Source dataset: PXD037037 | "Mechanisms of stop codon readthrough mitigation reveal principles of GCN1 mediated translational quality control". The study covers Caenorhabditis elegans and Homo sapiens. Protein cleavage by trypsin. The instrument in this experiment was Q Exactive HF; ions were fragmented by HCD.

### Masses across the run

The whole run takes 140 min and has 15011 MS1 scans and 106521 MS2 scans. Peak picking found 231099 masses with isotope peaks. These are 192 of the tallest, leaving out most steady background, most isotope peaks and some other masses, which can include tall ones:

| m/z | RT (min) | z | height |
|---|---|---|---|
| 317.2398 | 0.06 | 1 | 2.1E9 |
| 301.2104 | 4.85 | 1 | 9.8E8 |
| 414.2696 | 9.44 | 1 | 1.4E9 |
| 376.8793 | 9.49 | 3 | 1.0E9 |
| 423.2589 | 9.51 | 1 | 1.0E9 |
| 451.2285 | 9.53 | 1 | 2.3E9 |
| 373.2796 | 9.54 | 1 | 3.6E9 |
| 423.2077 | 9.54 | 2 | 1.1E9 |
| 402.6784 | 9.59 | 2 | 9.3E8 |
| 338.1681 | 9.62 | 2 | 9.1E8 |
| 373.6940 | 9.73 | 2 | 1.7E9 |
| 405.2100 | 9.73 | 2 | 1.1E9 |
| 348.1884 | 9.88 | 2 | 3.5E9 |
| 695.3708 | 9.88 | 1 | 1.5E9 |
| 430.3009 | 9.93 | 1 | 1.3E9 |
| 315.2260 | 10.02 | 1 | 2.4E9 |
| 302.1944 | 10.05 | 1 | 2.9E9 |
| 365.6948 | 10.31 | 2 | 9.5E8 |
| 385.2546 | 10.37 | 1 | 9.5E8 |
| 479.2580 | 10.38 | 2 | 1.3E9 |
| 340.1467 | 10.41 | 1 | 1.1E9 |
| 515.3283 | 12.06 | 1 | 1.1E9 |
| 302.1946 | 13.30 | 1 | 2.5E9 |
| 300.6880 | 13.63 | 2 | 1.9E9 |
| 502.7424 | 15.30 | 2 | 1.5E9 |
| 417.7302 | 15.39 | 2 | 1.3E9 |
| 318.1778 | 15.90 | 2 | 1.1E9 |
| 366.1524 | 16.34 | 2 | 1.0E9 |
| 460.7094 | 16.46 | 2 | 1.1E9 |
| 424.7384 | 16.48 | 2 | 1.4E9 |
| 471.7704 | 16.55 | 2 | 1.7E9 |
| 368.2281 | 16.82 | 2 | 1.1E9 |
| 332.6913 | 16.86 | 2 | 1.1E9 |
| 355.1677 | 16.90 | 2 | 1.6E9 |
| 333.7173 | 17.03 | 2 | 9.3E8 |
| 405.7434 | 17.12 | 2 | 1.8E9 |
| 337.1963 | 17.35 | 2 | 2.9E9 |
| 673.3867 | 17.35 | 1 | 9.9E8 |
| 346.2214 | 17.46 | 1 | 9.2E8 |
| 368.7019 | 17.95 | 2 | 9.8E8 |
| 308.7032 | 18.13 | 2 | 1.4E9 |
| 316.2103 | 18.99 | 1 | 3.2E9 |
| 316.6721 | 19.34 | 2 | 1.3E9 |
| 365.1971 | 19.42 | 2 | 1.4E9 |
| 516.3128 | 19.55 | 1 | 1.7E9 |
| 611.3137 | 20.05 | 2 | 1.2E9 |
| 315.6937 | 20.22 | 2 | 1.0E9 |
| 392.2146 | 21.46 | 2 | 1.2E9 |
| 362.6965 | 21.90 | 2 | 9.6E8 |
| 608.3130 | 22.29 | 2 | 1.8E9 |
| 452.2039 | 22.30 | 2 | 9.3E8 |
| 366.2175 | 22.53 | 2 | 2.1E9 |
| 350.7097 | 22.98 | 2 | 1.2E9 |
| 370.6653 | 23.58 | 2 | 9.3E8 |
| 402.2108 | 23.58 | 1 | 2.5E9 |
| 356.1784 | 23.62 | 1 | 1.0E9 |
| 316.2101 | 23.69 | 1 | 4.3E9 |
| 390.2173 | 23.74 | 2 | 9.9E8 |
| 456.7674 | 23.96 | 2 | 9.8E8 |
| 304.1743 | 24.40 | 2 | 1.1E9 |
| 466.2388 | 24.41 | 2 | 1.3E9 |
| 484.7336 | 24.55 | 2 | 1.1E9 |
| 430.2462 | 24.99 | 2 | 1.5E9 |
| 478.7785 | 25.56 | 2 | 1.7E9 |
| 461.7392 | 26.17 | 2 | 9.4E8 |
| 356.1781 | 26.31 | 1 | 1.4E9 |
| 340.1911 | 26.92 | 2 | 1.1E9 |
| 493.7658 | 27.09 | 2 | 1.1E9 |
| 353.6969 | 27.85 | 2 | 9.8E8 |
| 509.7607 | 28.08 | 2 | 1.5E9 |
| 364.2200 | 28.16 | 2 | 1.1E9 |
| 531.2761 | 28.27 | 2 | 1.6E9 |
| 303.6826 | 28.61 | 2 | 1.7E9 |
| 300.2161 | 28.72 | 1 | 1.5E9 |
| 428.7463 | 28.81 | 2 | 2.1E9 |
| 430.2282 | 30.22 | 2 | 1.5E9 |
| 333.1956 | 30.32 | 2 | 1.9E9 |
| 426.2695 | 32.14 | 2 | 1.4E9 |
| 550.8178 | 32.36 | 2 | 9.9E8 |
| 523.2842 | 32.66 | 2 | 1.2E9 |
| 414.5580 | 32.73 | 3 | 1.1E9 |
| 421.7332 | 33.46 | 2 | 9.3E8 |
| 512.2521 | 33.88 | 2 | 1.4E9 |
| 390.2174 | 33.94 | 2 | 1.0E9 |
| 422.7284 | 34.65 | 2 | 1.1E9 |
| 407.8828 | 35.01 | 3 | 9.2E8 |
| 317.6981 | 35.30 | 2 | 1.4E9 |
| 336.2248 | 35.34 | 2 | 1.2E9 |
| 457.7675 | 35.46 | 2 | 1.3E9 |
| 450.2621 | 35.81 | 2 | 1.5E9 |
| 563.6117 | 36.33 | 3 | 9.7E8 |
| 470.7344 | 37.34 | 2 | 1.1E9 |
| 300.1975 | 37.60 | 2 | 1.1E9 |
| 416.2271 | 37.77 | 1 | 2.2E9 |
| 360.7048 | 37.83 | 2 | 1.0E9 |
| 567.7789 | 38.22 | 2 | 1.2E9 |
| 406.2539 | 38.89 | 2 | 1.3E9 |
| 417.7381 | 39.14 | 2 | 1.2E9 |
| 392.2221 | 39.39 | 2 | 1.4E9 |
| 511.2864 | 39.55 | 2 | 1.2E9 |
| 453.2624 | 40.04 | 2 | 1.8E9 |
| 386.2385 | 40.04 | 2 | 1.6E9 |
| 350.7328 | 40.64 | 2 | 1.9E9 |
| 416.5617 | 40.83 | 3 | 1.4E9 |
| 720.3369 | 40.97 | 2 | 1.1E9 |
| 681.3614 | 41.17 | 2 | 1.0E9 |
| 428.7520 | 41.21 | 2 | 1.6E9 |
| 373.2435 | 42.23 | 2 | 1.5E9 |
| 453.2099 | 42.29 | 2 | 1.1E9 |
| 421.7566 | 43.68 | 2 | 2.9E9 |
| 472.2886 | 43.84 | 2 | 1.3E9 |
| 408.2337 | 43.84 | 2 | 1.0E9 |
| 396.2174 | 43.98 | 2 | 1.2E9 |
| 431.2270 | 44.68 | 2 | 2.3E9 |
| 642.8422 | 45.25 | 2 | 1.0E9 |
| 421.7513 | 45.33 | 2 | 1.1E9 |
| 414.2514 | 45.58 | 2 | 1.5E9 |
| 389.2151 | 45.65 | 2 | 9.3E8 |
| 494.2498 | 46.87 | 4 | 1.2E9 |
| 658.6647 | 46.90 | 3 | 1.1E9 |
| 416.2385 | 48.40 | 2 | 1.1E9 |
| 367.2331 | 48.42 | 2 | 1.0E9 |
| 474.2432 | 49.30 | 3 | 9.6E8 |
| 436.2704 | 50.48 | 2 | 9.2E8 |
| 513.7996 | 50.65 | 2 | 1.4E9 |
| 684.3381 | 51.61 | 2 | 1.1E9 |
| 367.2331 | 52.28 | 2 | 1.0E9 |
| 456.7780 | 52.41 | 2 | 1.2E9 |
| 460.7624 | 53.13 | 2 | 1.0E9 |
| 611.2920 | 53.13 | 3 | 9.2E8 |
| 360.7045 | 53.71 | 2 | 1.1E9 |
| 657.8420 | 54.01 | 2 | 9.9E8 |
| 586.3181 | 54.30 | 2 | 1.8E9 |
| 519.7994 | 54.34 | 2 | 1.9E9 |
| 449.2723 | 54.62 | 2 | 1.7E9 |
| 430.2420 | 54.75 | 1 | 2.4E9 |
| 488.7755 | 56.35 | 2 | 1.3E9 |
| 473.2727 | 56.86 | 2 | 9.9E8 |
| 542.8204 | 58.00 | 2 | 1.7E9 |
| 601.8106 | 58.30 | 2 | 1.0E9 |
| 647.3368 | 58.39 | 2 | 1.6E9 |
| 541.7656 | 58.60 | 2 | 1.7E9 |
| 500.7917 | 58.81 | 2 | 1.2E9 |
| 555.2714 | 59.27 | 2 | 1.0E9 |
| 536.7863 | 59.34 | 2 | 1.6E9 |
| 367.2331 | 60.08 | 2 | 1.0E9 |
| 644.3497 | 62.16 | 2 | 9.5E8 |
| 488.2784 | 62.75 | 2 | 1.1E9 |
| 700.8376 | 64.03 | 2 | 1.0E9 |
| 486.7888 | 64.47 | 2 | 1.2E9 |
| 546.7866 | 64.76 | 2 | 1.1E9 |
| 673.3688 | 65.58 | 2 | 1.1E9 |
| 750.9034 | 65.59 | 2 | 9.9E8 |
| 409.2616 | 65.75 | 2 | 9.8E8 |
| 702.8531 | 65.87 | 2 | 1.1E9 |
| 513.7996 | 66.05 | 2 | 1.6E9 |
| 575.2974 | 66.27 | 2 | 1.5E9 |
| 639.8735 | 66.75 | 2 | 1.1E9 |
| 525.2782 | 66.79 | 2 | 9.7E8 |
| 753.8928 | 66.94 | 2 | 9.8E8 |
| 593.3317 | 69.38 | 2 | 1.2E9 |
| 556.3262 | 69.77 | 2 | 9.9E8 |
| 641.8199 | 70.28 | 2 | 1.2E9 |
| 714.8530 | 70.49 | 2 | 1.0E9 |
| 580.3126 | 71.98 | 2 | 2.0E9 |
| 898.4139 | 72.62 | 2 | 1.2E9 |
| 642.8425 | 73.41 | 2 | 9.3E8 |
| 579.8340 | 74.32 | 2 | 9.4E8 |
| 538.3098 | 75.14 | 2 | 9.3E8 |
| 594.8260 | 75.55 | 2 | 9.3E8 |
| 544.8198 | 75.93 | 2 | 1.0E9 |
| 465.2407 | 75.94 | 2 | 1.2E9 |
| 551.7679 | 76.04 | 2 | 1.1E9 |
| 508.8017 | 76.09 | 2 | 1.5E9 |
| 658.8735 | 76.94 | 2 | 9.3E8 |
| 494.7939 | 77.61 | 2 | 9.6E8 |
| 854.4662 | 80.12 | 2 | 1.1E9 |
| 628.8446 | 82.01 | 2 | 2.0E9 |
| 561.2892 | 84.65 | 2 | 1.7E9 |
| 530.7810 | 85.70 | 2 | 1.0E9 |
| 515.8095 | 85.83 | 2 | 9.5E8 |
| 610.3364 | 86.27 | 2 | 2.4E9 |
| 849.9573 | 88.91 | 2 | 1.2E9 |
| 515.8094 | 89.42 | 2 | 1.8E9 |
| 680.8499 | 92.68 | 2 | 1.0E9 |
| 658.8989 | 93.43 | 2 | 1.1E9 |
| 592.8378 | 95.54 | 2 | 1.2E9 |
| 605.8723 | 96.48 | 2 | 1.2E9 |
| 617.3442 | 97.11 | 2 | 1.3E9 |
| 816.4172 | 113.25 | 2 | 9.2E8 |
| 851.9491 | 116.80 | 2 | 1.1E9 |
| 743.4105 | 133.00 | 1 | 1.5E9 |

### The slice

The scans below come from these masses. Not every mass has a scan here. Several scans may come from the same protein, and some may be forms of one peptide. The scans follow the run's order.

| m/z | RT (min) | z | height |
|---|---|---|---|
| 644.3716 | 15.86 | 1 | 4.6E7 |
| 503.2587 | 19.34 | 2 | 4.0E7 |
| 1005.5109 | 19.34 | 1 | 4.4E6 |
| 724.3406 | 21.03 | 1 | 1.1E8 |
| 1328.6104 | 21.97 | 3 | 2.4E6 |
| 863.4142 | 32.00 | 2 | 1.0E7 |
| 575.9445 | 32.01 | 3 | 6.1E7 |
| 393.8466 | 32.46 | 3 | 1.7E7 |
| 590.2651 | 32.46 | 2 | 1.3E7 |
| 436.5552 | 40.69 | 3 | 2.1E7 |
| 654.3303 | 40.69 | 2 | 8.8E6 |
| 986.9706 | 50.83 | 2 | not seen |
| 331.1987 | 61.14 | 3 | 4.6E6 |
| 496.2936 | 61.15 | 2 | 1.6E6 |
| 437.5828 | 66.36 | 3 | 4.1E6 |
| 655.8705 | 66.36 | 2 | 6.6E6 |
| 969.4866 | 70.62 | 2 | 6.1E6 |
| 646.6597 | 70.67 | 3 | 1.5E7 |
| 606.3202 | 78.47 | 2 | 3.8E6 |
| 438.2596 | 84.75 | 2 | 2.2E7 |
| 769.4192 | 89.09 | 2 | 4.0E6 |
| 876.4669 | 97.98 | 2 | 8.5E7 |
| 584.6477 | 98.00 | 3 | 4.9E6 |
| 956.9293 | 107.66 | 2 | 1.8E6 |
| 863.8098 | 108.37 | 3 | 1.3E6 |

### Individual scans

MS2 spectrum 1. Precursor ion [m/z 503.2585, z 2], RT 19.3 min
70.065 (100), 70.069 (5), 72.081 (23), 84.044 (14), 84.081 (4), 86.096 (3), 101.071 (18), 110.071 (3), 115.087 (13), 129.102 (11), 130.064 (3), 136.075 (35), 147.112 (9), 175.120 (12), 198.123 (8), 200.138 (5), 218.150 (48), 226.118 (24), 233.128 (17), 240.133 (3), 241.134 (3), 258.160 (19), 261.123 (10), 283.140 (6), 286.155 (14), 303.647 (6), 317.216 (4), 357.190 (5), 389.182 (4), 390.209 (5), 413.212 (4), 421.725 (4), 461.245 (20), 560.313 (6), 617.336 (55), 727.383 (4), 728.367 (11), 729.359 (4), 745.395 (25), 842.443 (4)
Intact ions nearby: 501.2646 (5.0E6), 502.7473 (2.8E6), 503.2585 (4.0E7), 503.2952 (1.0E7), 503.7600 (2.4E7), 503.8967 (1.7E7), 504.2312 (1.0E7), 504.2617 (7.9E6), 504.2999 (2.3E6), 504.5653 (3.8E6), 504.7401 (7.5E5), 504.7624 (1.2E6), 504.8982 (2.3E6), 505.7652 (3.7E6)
Best candidate: YPQGVASQR (0.99)
Matched peaks: 175.120 (y1) | 390.209 (y3) | 461.245 (y4) | 560.313 (y5) | 617.336 (y6) | 745.395 (y7) | 842.443 (y8) | 421.725 (y8^2) | 261.123 (b2) | 389.182 (b3) | 286.155 (y2-17) | 727.383 (y7-18) | 728.367 (y7-17) | 413.212 (y8-17^2) | 233.128 (a2) | 198.123 (PQ-28 internal) | 226.118 (PQ internal) | 283.140 (PQG internal) | 70.065 (P immonium) | 72.081 (V immonium) | 84.044 (Q-17 immonium) | 101.071 (Q immonium) | 136.075 (Y immonium)

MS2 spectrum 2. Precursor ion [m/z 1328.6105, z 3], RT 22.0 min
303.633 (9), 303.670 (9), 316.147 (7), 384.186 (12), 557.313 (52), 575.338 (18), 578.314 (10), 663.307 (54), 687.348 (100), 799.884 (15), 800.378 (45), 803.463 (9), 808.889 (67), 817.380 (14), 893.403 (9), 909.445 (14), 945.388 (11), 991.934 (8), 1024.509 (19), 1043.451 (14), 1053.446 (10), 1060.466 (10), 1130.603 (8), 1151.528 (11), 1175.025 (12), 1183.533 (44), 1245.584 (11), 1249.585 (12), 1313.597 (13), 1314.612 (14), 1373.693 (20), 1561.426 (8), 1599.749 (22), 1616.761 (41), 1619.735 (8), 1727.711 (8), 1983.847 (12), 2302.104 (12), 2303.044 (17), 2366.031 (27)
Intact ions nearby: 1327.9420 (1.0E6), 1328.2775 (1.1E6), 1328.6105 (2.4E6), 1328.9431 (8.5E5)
Best candidate: ITNM[+15.9949]RLYPYYDQYGRPSGSQTDSHRPAYDSSGRK isolated at M+1 (0.20) or SFSHMLSLPC[+57.0215]AFYDDPNHSATRLSNRLNTDSSN[+0.9840]VK isolated at M+1 (0.10) or SFSHMLSLPC[+57.0215]AFYDDPNHSATRLSN[+0.9840]RLNTDSSNVK isolated at M+1 (0.05) or SFSHMLSLPC[+57.0215]AFYDDPNHSATRLSNRLN[+0.9840]TDSSNVK isolated at M+1 (0.05) or anything else (0.60)
Matched peaks, taking the likeliest candidate: 1619.735 (y28^2) | 1314.612 (b10-17) | 1245.584 (b21-18^2)

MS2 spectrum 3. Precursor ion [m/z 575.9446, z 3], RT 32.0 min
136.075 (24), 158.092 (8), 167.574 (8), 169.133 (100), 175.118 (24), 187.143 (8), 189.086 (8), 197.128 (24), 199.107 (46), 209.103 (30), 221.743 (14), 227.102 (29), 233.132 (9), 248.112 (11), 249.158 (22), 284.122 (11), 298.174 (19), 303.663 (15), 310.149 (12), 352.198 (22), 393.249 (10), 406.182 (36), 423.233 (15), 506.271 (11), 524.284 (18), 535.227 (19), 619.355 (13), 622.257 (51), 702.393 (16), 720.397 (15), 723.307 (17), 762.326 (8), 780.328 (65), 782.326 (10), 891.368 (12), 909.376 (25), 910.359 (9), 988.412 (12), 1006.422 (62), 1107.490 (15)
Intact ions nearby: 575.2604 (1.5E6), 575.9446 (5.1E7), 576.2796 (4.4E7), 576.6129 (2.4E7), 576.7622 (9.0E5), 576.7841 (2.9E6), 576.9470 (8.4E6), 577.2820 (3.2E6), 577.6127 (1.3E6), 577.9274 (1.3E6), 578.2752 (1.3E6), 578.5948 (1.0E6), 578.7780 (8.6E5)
Best candidate: PVTIHATPEGTSEAC[+57.0215]R (0.99)
Matched peaks: 175.118 (y1) | 406.182 (y3) | 535.227 (y4) | 622.257 (y5) | 723.307 (y6) | 780.328 (y7) | 909.376 (y8) | 1006.422 (y9) | 197.128 (b2) | 298.174 (b3) | 619.355 (b6) | 720.397 (b7) | 158.092 (y1-17) | 762.326 (y7-18) | 891.368 (y8-18) | 988.412 (y9-18) | 393.249 (b4-18) | 702.393 (b7-18) | 169.133 (a2) | 189.086 (TS internal) | 199.107 (TP internal) | 209.103 (HA internal) | 227.102 (PE internal) | 284.122 (PEG internal) | 310.149 (HAT internal) | 352.198 (TIH internal) | 423.233 (TIHA internal)

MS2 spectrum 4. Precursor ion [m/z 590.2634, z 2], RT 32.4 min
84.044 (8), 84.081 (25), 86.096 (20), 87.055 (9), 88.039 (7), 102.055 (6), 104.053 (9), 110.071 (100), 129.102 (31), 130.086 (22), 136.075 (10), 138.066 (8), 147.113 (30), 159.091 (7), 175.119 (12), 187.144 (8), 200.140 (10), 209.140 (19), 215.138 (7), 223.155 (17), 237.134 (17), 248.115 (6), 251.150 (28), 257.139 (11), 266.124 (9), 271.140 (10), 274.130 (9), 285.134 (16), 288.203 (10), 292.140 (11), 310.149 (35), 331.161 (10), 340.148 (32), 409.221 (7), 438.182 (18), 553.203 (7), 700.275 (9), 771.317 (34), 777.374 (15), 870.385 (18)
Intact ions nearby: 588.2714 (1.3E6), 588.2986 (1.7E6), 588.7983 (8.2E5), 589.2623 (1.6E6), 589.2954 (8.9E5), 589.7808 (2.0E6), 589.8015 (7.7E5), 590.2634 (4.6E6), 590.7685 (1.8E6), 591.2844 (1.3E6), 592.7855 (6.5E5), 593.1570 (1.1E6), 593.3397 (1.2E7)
Best candidate: ATHVAFDC[+57.0215]MK (0.90)
Matched peaks: 147.113 (y1) | 438.182 (y3) | 553.203 (y4) | 700.275 (y5) | 771.317 (y6) | 870.385 (y7) | 310.149 (b3) | 409.221 (b4) | 129.102 (y1-18) | 130.086 (y1-17) | 292.140 (b3-18) | 209.140 (HV-28 internal) | 237.134 (HV internal) | 84.081 (K-17 immonium) | 88.039 (D immonium) | 104.053 (M immonium) | 110.071 (H immonium)

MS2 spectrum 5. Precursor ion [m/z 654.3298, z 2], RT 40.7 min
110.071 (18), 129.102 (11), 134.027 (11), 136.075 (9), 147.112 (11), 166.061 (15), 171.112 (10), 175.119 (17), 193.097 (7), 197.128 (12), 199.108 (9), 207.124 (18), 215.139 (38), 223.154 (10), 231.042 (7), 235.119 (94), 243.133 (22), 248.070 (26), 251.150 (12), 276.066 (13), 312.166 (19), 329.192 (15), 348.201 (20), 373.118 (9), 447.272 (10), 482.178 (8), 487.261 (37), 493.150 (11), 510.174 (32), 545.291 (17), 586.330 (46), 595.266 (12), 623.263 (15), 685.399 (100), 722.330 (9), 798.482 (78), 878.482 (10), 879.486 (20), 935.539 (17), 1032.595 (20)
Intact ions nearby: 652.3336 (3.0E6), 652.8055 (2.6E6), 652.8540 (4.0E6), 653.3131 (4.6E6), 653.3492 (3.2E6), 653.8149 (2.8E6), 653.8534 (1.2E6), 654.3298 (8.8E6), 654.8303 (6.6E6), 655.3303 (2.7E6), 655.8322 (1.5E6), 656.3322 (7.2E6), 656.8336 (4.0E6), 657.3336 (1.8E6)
Best candidate: DC[+57.0215]PHIVVGTPGR (0.99)
Matched peaks: 175.119 (y1) | 329.192 (y3) | 487.261 (y5) | 586.330 (y6) | 685.399 (y7) | 798.482 (y8) | 935.539 (y9) | 1032.595 (y10) | 276.066 (b2) | 373.118 (b3) | 510.174 (b4) | 623.263 (b5) | 722.330 (b6) | 312.166 (y3-17) | 248.070 (a2) | 482.178 (a4) | 595.266 (a5) | 171.112 (TP-28 internal) | 199.108 (TP internal) | 207.124 (PH-28 internal) | 223.154 (HI-28 internal) | 235.119 (PH internal) | 251.150 (HI internal) | 348.201 (PHI internal) | 447.272 (PHIV internal) | 110.071 (H immonium)

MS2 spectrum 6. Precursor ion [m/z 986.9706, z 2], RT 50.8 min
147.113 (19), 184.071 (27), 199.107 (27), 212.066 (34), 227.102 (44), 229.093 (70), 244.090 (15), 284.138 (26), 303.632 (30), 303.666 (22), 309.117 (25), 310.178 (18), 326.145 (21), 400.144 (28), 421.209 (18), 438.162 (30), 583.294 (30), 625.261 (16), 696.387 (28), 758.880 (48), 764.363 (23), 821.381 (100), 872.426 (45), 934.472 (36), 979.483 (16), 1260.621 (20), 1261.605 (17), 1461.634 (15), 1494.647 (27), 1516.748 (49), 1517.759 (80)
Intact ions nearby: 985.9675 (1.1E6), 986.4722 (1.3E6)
Best candidate: NNPEPWNRLSPNDQYK isolated at M+1 (0.90)
Matched peaks: 147.113 (y1) | 310.178 (y2) | 764.363 (y6) | 1517.759 (y12) | 872.426 (y14^2) | 229.093 (b2) | 326.145 (b3) | 421.209 (y3-17) | 212.066 (b2-17) | 309.117 (b3-17) | 438.162 (b4-17)

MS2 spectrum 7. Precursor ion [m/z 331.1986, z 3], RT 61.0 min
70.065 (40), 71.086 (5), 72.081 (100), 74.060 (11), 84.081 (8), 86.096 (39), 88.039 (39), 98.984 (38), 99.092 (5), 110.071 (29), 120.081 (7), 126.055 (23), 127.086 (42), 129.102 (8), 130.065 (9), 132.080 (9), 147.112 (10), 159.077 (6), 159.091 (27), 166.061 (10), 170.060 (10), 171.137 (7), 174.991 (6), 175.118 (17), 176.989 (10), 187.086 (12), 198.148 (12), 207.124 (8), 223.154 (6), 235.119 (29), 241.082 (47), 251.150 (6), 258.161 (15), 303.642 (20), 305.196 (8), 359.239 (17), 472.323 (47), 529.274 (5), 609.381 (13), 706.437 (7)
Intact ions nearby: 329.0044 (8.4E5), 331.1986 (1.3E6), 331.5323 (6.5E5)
Best candidate: VWPHLALR (0.99)
Matched peaks: 175.118 (y1) | 359.239 (y3) | 472.323 (y4) | 609.381 (y5) | 305.196 (y5^2) | 706.437 (y6) | 258.161 (a2) | 207.124 (PH-28 internal) | 223.154 (HL-28 internal) | 235.119 (PH internal) | 251.150 (HL internal) | 70.065 (P immonium) | 72.081 (V immonium) | 86.096 (L/I immonium) | 110.071 (H immonium) | 159.091 (W immonium)

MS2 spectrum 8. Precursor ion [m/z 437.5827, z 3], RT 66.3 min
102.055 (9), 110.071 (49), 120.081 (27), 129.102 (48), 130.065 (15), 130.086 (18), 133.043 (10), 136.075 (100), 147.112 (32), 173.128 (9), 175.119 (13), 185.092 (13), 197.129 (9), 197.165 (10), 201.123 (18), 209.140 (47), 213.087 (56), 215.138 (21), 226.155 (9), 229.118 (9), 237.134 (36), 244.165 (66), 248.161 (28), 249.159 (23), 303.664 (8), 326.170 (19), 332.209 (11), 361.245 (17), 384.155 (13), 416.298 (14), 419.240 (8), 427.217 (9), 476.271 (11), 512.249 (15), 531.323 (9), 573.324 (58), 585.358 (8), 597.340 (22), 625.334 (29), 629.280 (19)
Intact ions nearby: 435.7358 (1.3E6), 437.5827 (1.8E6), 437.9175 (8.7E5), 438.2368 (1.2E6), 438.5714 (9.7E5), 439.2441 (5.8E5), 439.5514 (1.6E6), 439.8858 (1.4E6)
Best candidate: KYGYILPDITK (0.99)
Matched peaks: 147.112 (y1) | 248.161 (y2) | 361.245 (y3) | 476.271 (y4) | 573.324 (y5) | 512.249 (b4) | 625.334 (b5) | 129.102 (y1-18) | 130.086 (y1-17) | 597.340 (a5) | 326.170 (LPD internal) | 384.155 (YGY internal) | 427.217 (PDIT internal) | 136.075 (Y immonium)

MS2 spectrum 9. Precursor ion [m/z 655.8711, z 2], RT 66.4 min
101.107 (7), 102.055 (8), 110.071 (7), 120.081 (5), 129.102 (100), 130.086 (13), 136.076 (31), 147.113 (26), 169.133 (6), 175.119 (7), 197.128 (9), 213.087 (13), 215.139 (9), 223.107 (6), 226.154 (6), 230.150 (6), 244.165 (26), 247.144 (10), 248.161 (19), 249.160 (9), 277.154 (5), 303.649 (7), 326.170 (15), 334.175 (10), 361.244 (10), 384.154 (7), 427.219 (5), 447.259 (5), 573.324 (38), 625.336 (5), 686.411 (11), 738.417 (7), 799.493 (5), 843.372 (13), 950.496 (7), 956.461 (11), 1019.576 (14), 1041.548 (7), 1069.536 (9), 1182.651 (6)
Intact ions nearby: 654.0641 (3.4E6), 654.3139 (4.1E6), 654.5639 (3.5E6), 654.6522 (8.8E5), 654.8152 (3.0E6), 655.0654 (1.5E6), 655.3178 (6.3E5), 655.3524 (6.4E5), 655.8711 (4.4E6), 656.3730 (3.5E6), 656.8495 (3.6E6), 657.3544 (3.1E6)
Same neutral mass as scan 8, in a different charge state and at about the same time. Shared peaks include that scan's b5, y1, y2, y3 and y5.
Best candidate: KYGYILPDITK (0.99)
Matched peaks: 147.113 (y1) | 248.161 (y2) | 361.244 (y3) | 573.324 (y5) | 686.411 (y6) | 799.493 (y7) | 1019.576 (y9) | 625.336 (b5) | 738.417 (b6) | 950.496 (b8) | 129.102 (y1-18) | 130.086 (y1-17) | 230.150 (y2-18) | 101.107 (a1) | 326.170 (LPD internal) | 334.175 (GYI internal) | 384.154 (YGY internal) | 427.219 (PDIT internal) | 447.259 (GYIL internal) | 136.076 (Y immonium)

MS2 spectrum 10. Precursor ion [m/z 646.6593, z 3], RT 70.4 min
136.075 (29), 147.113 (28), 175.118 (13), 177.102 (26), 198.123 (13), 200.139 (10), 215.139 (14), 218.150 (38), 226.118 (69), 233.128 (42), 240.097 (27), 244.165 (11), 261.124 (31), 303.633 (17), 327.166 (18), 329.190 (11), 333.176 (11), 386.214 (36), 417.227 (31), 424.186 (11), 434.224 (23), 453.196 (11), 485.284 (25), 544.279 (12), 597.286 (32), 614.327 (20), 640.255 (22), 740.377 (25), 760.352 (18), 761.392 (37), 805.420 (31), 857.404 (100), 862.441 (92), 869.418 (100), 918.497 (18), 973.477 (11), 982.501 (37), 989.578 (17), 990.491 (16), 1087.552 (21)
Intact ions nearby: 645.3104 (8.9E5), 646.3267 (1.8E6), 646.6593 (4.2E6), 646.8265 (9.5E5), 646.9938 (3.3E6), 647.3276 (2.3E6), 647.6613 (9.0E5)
Best candidate: RM[+15.9949]LPPEELVPYYTDAK (0.99)
Matched peaks: 147.113 (y1) | 218.150 (y2) | 333.176 (y3) | 434.224 (y4) | 597.286 (y5) | 760.352 (y6) | 857.404 (y7) | 417.227 (b3) | 740.377 (b6) | 869.418 (b7) | 982.501 (b8) | 200.139 (y2-18) | 805.420 (b7-64) | 918.497 (b8-64) | 261.124 (M[+15.9949]L internal) | 424.186 (PYY internal) | 453.196 (PPEE internal) | 136.075 (Y immonium)

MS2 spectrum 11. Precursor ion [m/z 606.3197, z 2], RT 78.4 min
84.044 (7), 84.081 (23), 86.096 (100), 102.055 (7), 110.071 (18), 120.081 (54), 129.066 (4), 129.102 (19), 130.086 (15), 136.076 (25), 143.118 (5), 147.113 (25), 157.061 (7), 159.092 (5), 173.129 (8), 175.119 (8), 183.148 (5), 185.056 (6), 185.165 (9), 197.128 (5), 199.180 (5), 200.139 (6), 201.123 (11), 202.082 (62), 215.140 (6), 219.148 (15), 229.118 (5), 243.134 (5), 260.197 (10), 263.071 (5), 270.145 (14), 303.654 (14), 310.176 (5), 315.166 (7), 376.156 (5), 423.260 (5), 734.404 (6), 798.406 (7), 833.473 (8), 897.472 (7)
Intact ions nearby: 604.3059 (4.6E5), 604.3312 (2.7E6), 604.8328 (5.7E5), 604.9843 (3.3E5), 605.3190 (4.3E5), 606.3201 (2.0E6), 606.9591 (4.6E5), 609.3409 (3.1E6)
Best candidate: SNIVDM[+15.9949]LYLK (0.99)
Matched peaks: 147.113 (y1) | 260.197 (y2) | 423.260 (y3) | 798.406 (y6) | 897.472 (y7) | 202.082 (b2) | 315.166 (b3) | 129.102 (y1-18) | 130.086 (y1-17) | 734.404 (y6-64) | 833.473 (y7-64) | 185.056 (b2-17) | 263.071 (DM[+15.9949] internal) | 376.156 (DM[+15.9949]L internal) | 84.081 (K-17 immonium) | 86.096 (L/I immonium) | 136.076 (Y immonium)

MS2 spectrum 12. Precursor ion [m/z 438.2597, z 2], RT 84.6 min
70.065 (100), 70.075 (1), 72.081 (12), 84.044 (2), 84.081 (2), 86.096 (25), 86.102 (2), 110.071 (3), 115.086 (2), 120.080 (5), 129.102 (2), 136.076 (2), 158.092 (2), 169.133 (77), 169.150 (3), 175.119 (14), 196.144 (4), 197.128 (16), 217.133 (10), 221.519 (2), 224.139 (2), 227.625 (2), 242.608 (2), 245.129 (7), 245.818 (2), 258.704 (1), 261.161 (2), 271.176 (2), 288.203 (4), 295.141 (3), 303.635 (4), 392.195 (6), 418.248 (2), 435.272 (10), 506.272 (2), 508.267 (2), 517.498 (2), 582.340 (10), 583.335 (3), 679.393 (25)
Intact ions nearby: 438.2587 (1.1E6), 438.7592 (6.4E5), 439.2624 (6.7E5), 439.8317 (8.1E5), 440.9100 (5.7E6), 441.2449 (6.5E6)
Best candidate: PVPFFLR (0.98)
Matched peaks: 175.119 (y1) | 288.203 (y2) | 435.272 (y3) | 582.340 (y4) | 679.393 (y5) | 197.128 (b2) | 158.092 (y1-17) | 271.176 (y2-17) | 418.248 (y3-17) | 169.133 (a2) | 217.133 (PF-28 internal) | 245.129 (PF internal) | 261.161 (FL internal) | 295.141 (FF internal) | 392.195 (PFF internal) | 70.065 (P immonium) | 72.081 (V immonium) | 86.096 (L/I immonium) | 120.080 (F immonium)

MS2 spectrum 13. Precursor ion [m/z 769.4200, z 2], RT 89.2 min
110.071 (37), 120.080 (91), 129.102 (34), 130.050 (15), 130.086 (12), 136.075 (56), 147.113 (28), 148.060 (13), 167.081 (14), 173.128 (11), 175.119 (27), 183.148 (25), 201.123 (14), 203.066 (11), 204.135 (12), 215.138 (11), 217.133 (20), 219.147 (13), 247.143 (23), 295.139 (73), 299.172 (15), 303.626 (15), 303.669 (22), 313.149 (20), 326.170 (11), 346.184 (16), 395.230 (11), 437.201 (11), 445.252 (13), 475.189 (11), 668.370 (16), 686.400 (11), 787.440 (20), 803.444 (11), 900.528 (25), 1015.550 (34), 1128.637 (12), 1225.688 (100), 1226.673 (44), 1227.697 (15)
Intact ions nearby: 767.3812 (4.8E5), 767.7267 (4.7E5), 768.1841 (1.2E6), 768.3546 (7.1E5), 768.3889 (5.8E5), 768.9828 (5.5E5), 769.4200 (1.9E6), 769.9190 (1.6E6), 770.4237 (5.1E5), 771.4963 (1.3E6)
Best candidate: PSQPIDLTQLVNGR (0.99)
Matched peaks: 175.119 (y1) | 346.184 (y3) | 445.252 (y4) | 686.400 (y6) | 787.440 (y7) | 900.528 (y8) | 1015.550 (y9) | 1128.637 (y10) | 1225.688 (y11) | 313.149 (b3) | 668.370 (y12-18^2) | 167.081 (b2-18) | 295.139 (b3-18) | 326.170 (PID internal)

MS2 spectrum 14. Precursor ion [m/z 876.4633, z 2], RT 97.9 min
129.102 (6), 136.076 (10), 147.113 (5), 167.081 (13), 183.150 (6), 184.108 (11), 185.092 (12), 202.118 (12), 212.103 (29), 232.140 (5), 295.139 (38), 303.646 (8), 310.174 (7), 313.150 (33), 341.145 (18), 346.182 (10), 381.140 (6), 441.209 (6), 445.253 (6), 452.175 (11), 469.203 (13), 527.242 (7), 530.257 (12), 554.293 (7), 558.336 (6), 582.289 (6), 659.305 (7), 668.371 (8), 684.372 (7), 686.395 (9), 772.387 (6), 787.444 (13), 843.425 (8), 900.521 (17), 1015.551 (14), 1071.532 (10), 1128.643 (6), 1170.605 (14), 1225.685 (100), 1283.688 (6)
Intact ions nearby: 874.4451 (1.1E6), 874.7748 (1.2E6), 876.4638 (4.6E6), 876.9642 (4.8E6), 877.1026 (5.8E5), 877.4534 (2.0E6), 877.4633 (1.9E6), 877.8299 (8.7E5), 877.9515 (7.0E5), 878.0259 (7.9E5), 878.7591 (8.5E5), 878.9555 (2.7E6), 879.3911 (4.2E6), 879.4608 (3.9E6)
Relative to scan 13, the neutral mass is about 214.09 Da heavier. The peaks in common include scan 13's y3, y4, y6, y7, y8, y9, y10 and y11. Moved by the same mass: scan 13's b3 to 527.242 (b5 here).
Best candidate: VDPSQPIDLTQLVNGR (0.99)
Matched peaks: 232.140 (y2) | 346.182 (y3) | 445.253 (y4) | 558.336 (y5) | 686.395 (y6) | 787.444 (y7) | 900.521 (y8) | 1015.551 (y9) | 1128.643 (y10) | 1225.685 (y11) | 527.242 (b5) | 668.371 (y12-18^2) | 295.139 (PSQ-18 internal) | 313.150 (PSQ internal)

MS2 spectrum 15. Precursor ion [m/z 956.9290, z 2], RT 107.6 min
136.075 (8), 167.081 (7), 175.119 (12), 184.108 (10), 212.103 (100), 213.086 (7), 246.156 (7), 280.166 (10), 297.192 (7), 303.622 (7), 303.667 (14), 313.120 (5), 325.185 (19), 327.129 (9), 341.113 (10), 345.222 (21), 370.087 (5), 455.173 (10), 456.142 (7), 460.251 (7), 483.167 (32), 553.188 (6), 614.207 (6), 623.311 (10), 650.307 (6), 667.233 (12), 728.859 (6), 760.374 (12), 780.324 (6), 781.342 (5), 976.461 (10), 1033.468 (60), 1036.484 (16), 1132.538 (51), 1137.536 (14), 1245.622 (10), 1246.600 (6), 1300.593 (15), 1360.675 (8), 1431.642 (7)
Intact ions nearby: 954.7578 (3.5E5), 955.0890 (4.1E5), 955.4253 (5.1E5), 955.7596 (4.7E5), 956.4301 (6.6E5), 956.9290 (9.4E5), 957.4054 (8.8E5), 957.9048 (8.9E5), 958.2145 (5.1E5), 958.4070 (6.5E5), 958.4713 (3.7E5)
Best candidate: no reliable match

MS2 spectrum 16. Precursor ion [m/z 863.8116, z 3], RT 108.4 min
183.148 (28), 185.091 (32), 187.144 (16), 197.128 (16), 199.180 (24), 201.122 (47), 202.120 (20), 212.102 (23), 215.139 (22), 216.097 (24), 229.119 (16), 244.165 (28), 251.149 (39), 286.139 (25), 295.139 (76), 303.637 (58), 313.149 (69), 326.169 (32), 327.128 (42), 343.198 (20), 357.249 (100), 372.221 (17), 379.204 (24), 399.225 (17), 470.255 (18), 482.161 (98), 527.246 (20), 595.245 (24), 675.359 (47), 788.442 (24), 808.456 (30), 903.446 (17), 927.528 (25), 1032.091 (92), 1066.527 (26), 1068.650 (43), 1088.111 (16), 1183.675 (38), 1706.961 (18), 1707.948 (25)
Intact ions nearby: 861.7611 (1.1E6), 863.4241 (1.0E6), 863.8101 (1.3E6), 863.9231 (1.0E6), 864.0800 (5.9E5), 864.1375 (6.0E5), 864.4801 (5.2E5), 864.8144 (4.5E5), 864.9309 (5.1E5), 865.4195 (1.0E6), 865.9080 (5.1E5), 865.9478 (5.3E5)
Best candidate: VDPSQPIDLTQLVN[+0.9840]GRGVTIQPLK (0.60) or anything else (0.40)
Matched peaks: 357.249 (y3) | 1068.650 (y10) | 1183.675 (y11) | 1032.091 (y19^2) | 527.246 (b5) | 1066.527 (b10) | 295.139 (PSQ-18 internal) | 313.149 (PSQ internal) | 326.169 (PID internal) | 343.198 (LTQ internal)

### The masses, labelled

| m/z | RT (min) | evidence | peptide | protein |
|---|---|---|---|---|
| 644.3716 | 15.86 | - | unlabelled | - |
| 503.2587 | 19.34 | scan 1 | YPQGVASQR | IGF2BP2 |
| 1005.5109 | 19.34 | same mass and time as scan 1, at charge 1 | YPQGVASQR | IGF2BP2 |
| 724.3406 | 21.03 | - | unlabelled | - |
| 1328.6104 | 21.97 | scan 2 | ITNM[+15.9949]RLYPYYDQYGRPSGSQTDSHRPAYDSSGRK isolated at M+1 (only a guess) | - |
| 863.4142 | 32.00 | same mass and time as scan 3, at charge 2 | PVTIHATPEGTSEAC[+57.0215]R | IGF2BP2 |
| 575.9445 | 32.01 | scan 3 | PVTIHATPEGTSEAC[+57.0215]R | IGF2BP2 |
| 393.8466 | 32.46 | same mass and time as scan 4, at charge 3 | ATHVAFDC[+57.0215]MK | AGPAT5 |
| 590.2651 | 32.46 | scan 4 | ATHVAFDC[+57.0215]MK | AGPAT5 |
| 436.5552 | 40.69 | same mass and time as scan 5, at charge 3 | DC[+57.0215]PHIVVGTPGR | hel-1 |
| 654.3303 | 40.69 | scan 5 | DC[+57.0215]PHIVVGTPGR | hel-1 |
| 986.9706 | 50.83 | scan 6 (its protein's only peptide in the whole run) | NNPEPWNRLSPNDQYK isolated at M+1 | NDUFA4L2 (rests on one peptide) |
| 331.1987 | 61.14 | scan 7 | VWPHLALR | FOXRED1 |
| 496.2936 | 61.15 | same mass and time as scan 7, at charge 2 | VWPHLALR | FOXRED1 |
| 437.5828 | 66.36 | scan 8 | KYGYILPDITK | MRPL15 |
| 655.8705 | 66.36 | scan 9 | KYGYILPDITK | MRPL15 |
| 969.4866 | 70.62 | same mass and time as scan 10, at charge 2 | RM[+15.9949]LPPEELVPYYTDAK | MRPL15 |
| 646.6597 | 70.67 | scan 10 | RM[+15.9949]LPPEELVPYYTDAK | MRPL15 |
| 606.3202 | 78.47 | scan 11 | SNIVDM[+15.9949]LYLK | CNNM3 |
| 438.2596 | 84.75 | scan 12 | PVPFFLR | MRPL15 |
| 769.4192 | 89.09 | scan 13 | PSQPIDLTQLVNGR | MRPL15 |
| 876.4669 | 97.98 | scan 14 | VDPSQPIDLTQLVNGR | MRPL15 |
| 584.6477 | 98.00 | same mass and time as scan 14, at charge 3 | VDPSQPIDLTQLVNGR | MRPL15 |
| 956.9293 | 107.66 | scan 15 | unlabelled | - |
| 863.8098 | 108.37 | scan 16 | VDPSQPIDLTQLVN[+0.9840]GRGVTIQPLK (uncertain) | MRPL15, if the peptide is right |

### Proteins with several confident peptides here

- Scans 1 and 3: 2 peptides of Insulin-like growth factor 2 mRNA-binding protein 2 (IGF2BP2, Q9Y6M1, Homo sapiens). These scans cover residues 241-256 and 589-597 of its 599 residues.
- Scans 8, 9, 10, 12, 13 and 14: 5 peptides of Large ribosomal subunit protein uL15m (MRPL15, Q9P015, Homo sapiens). These scans cover residues 110-125, 190-196, 203-218 and 239-249 of its 296 residues. Scan 16 may belong here too.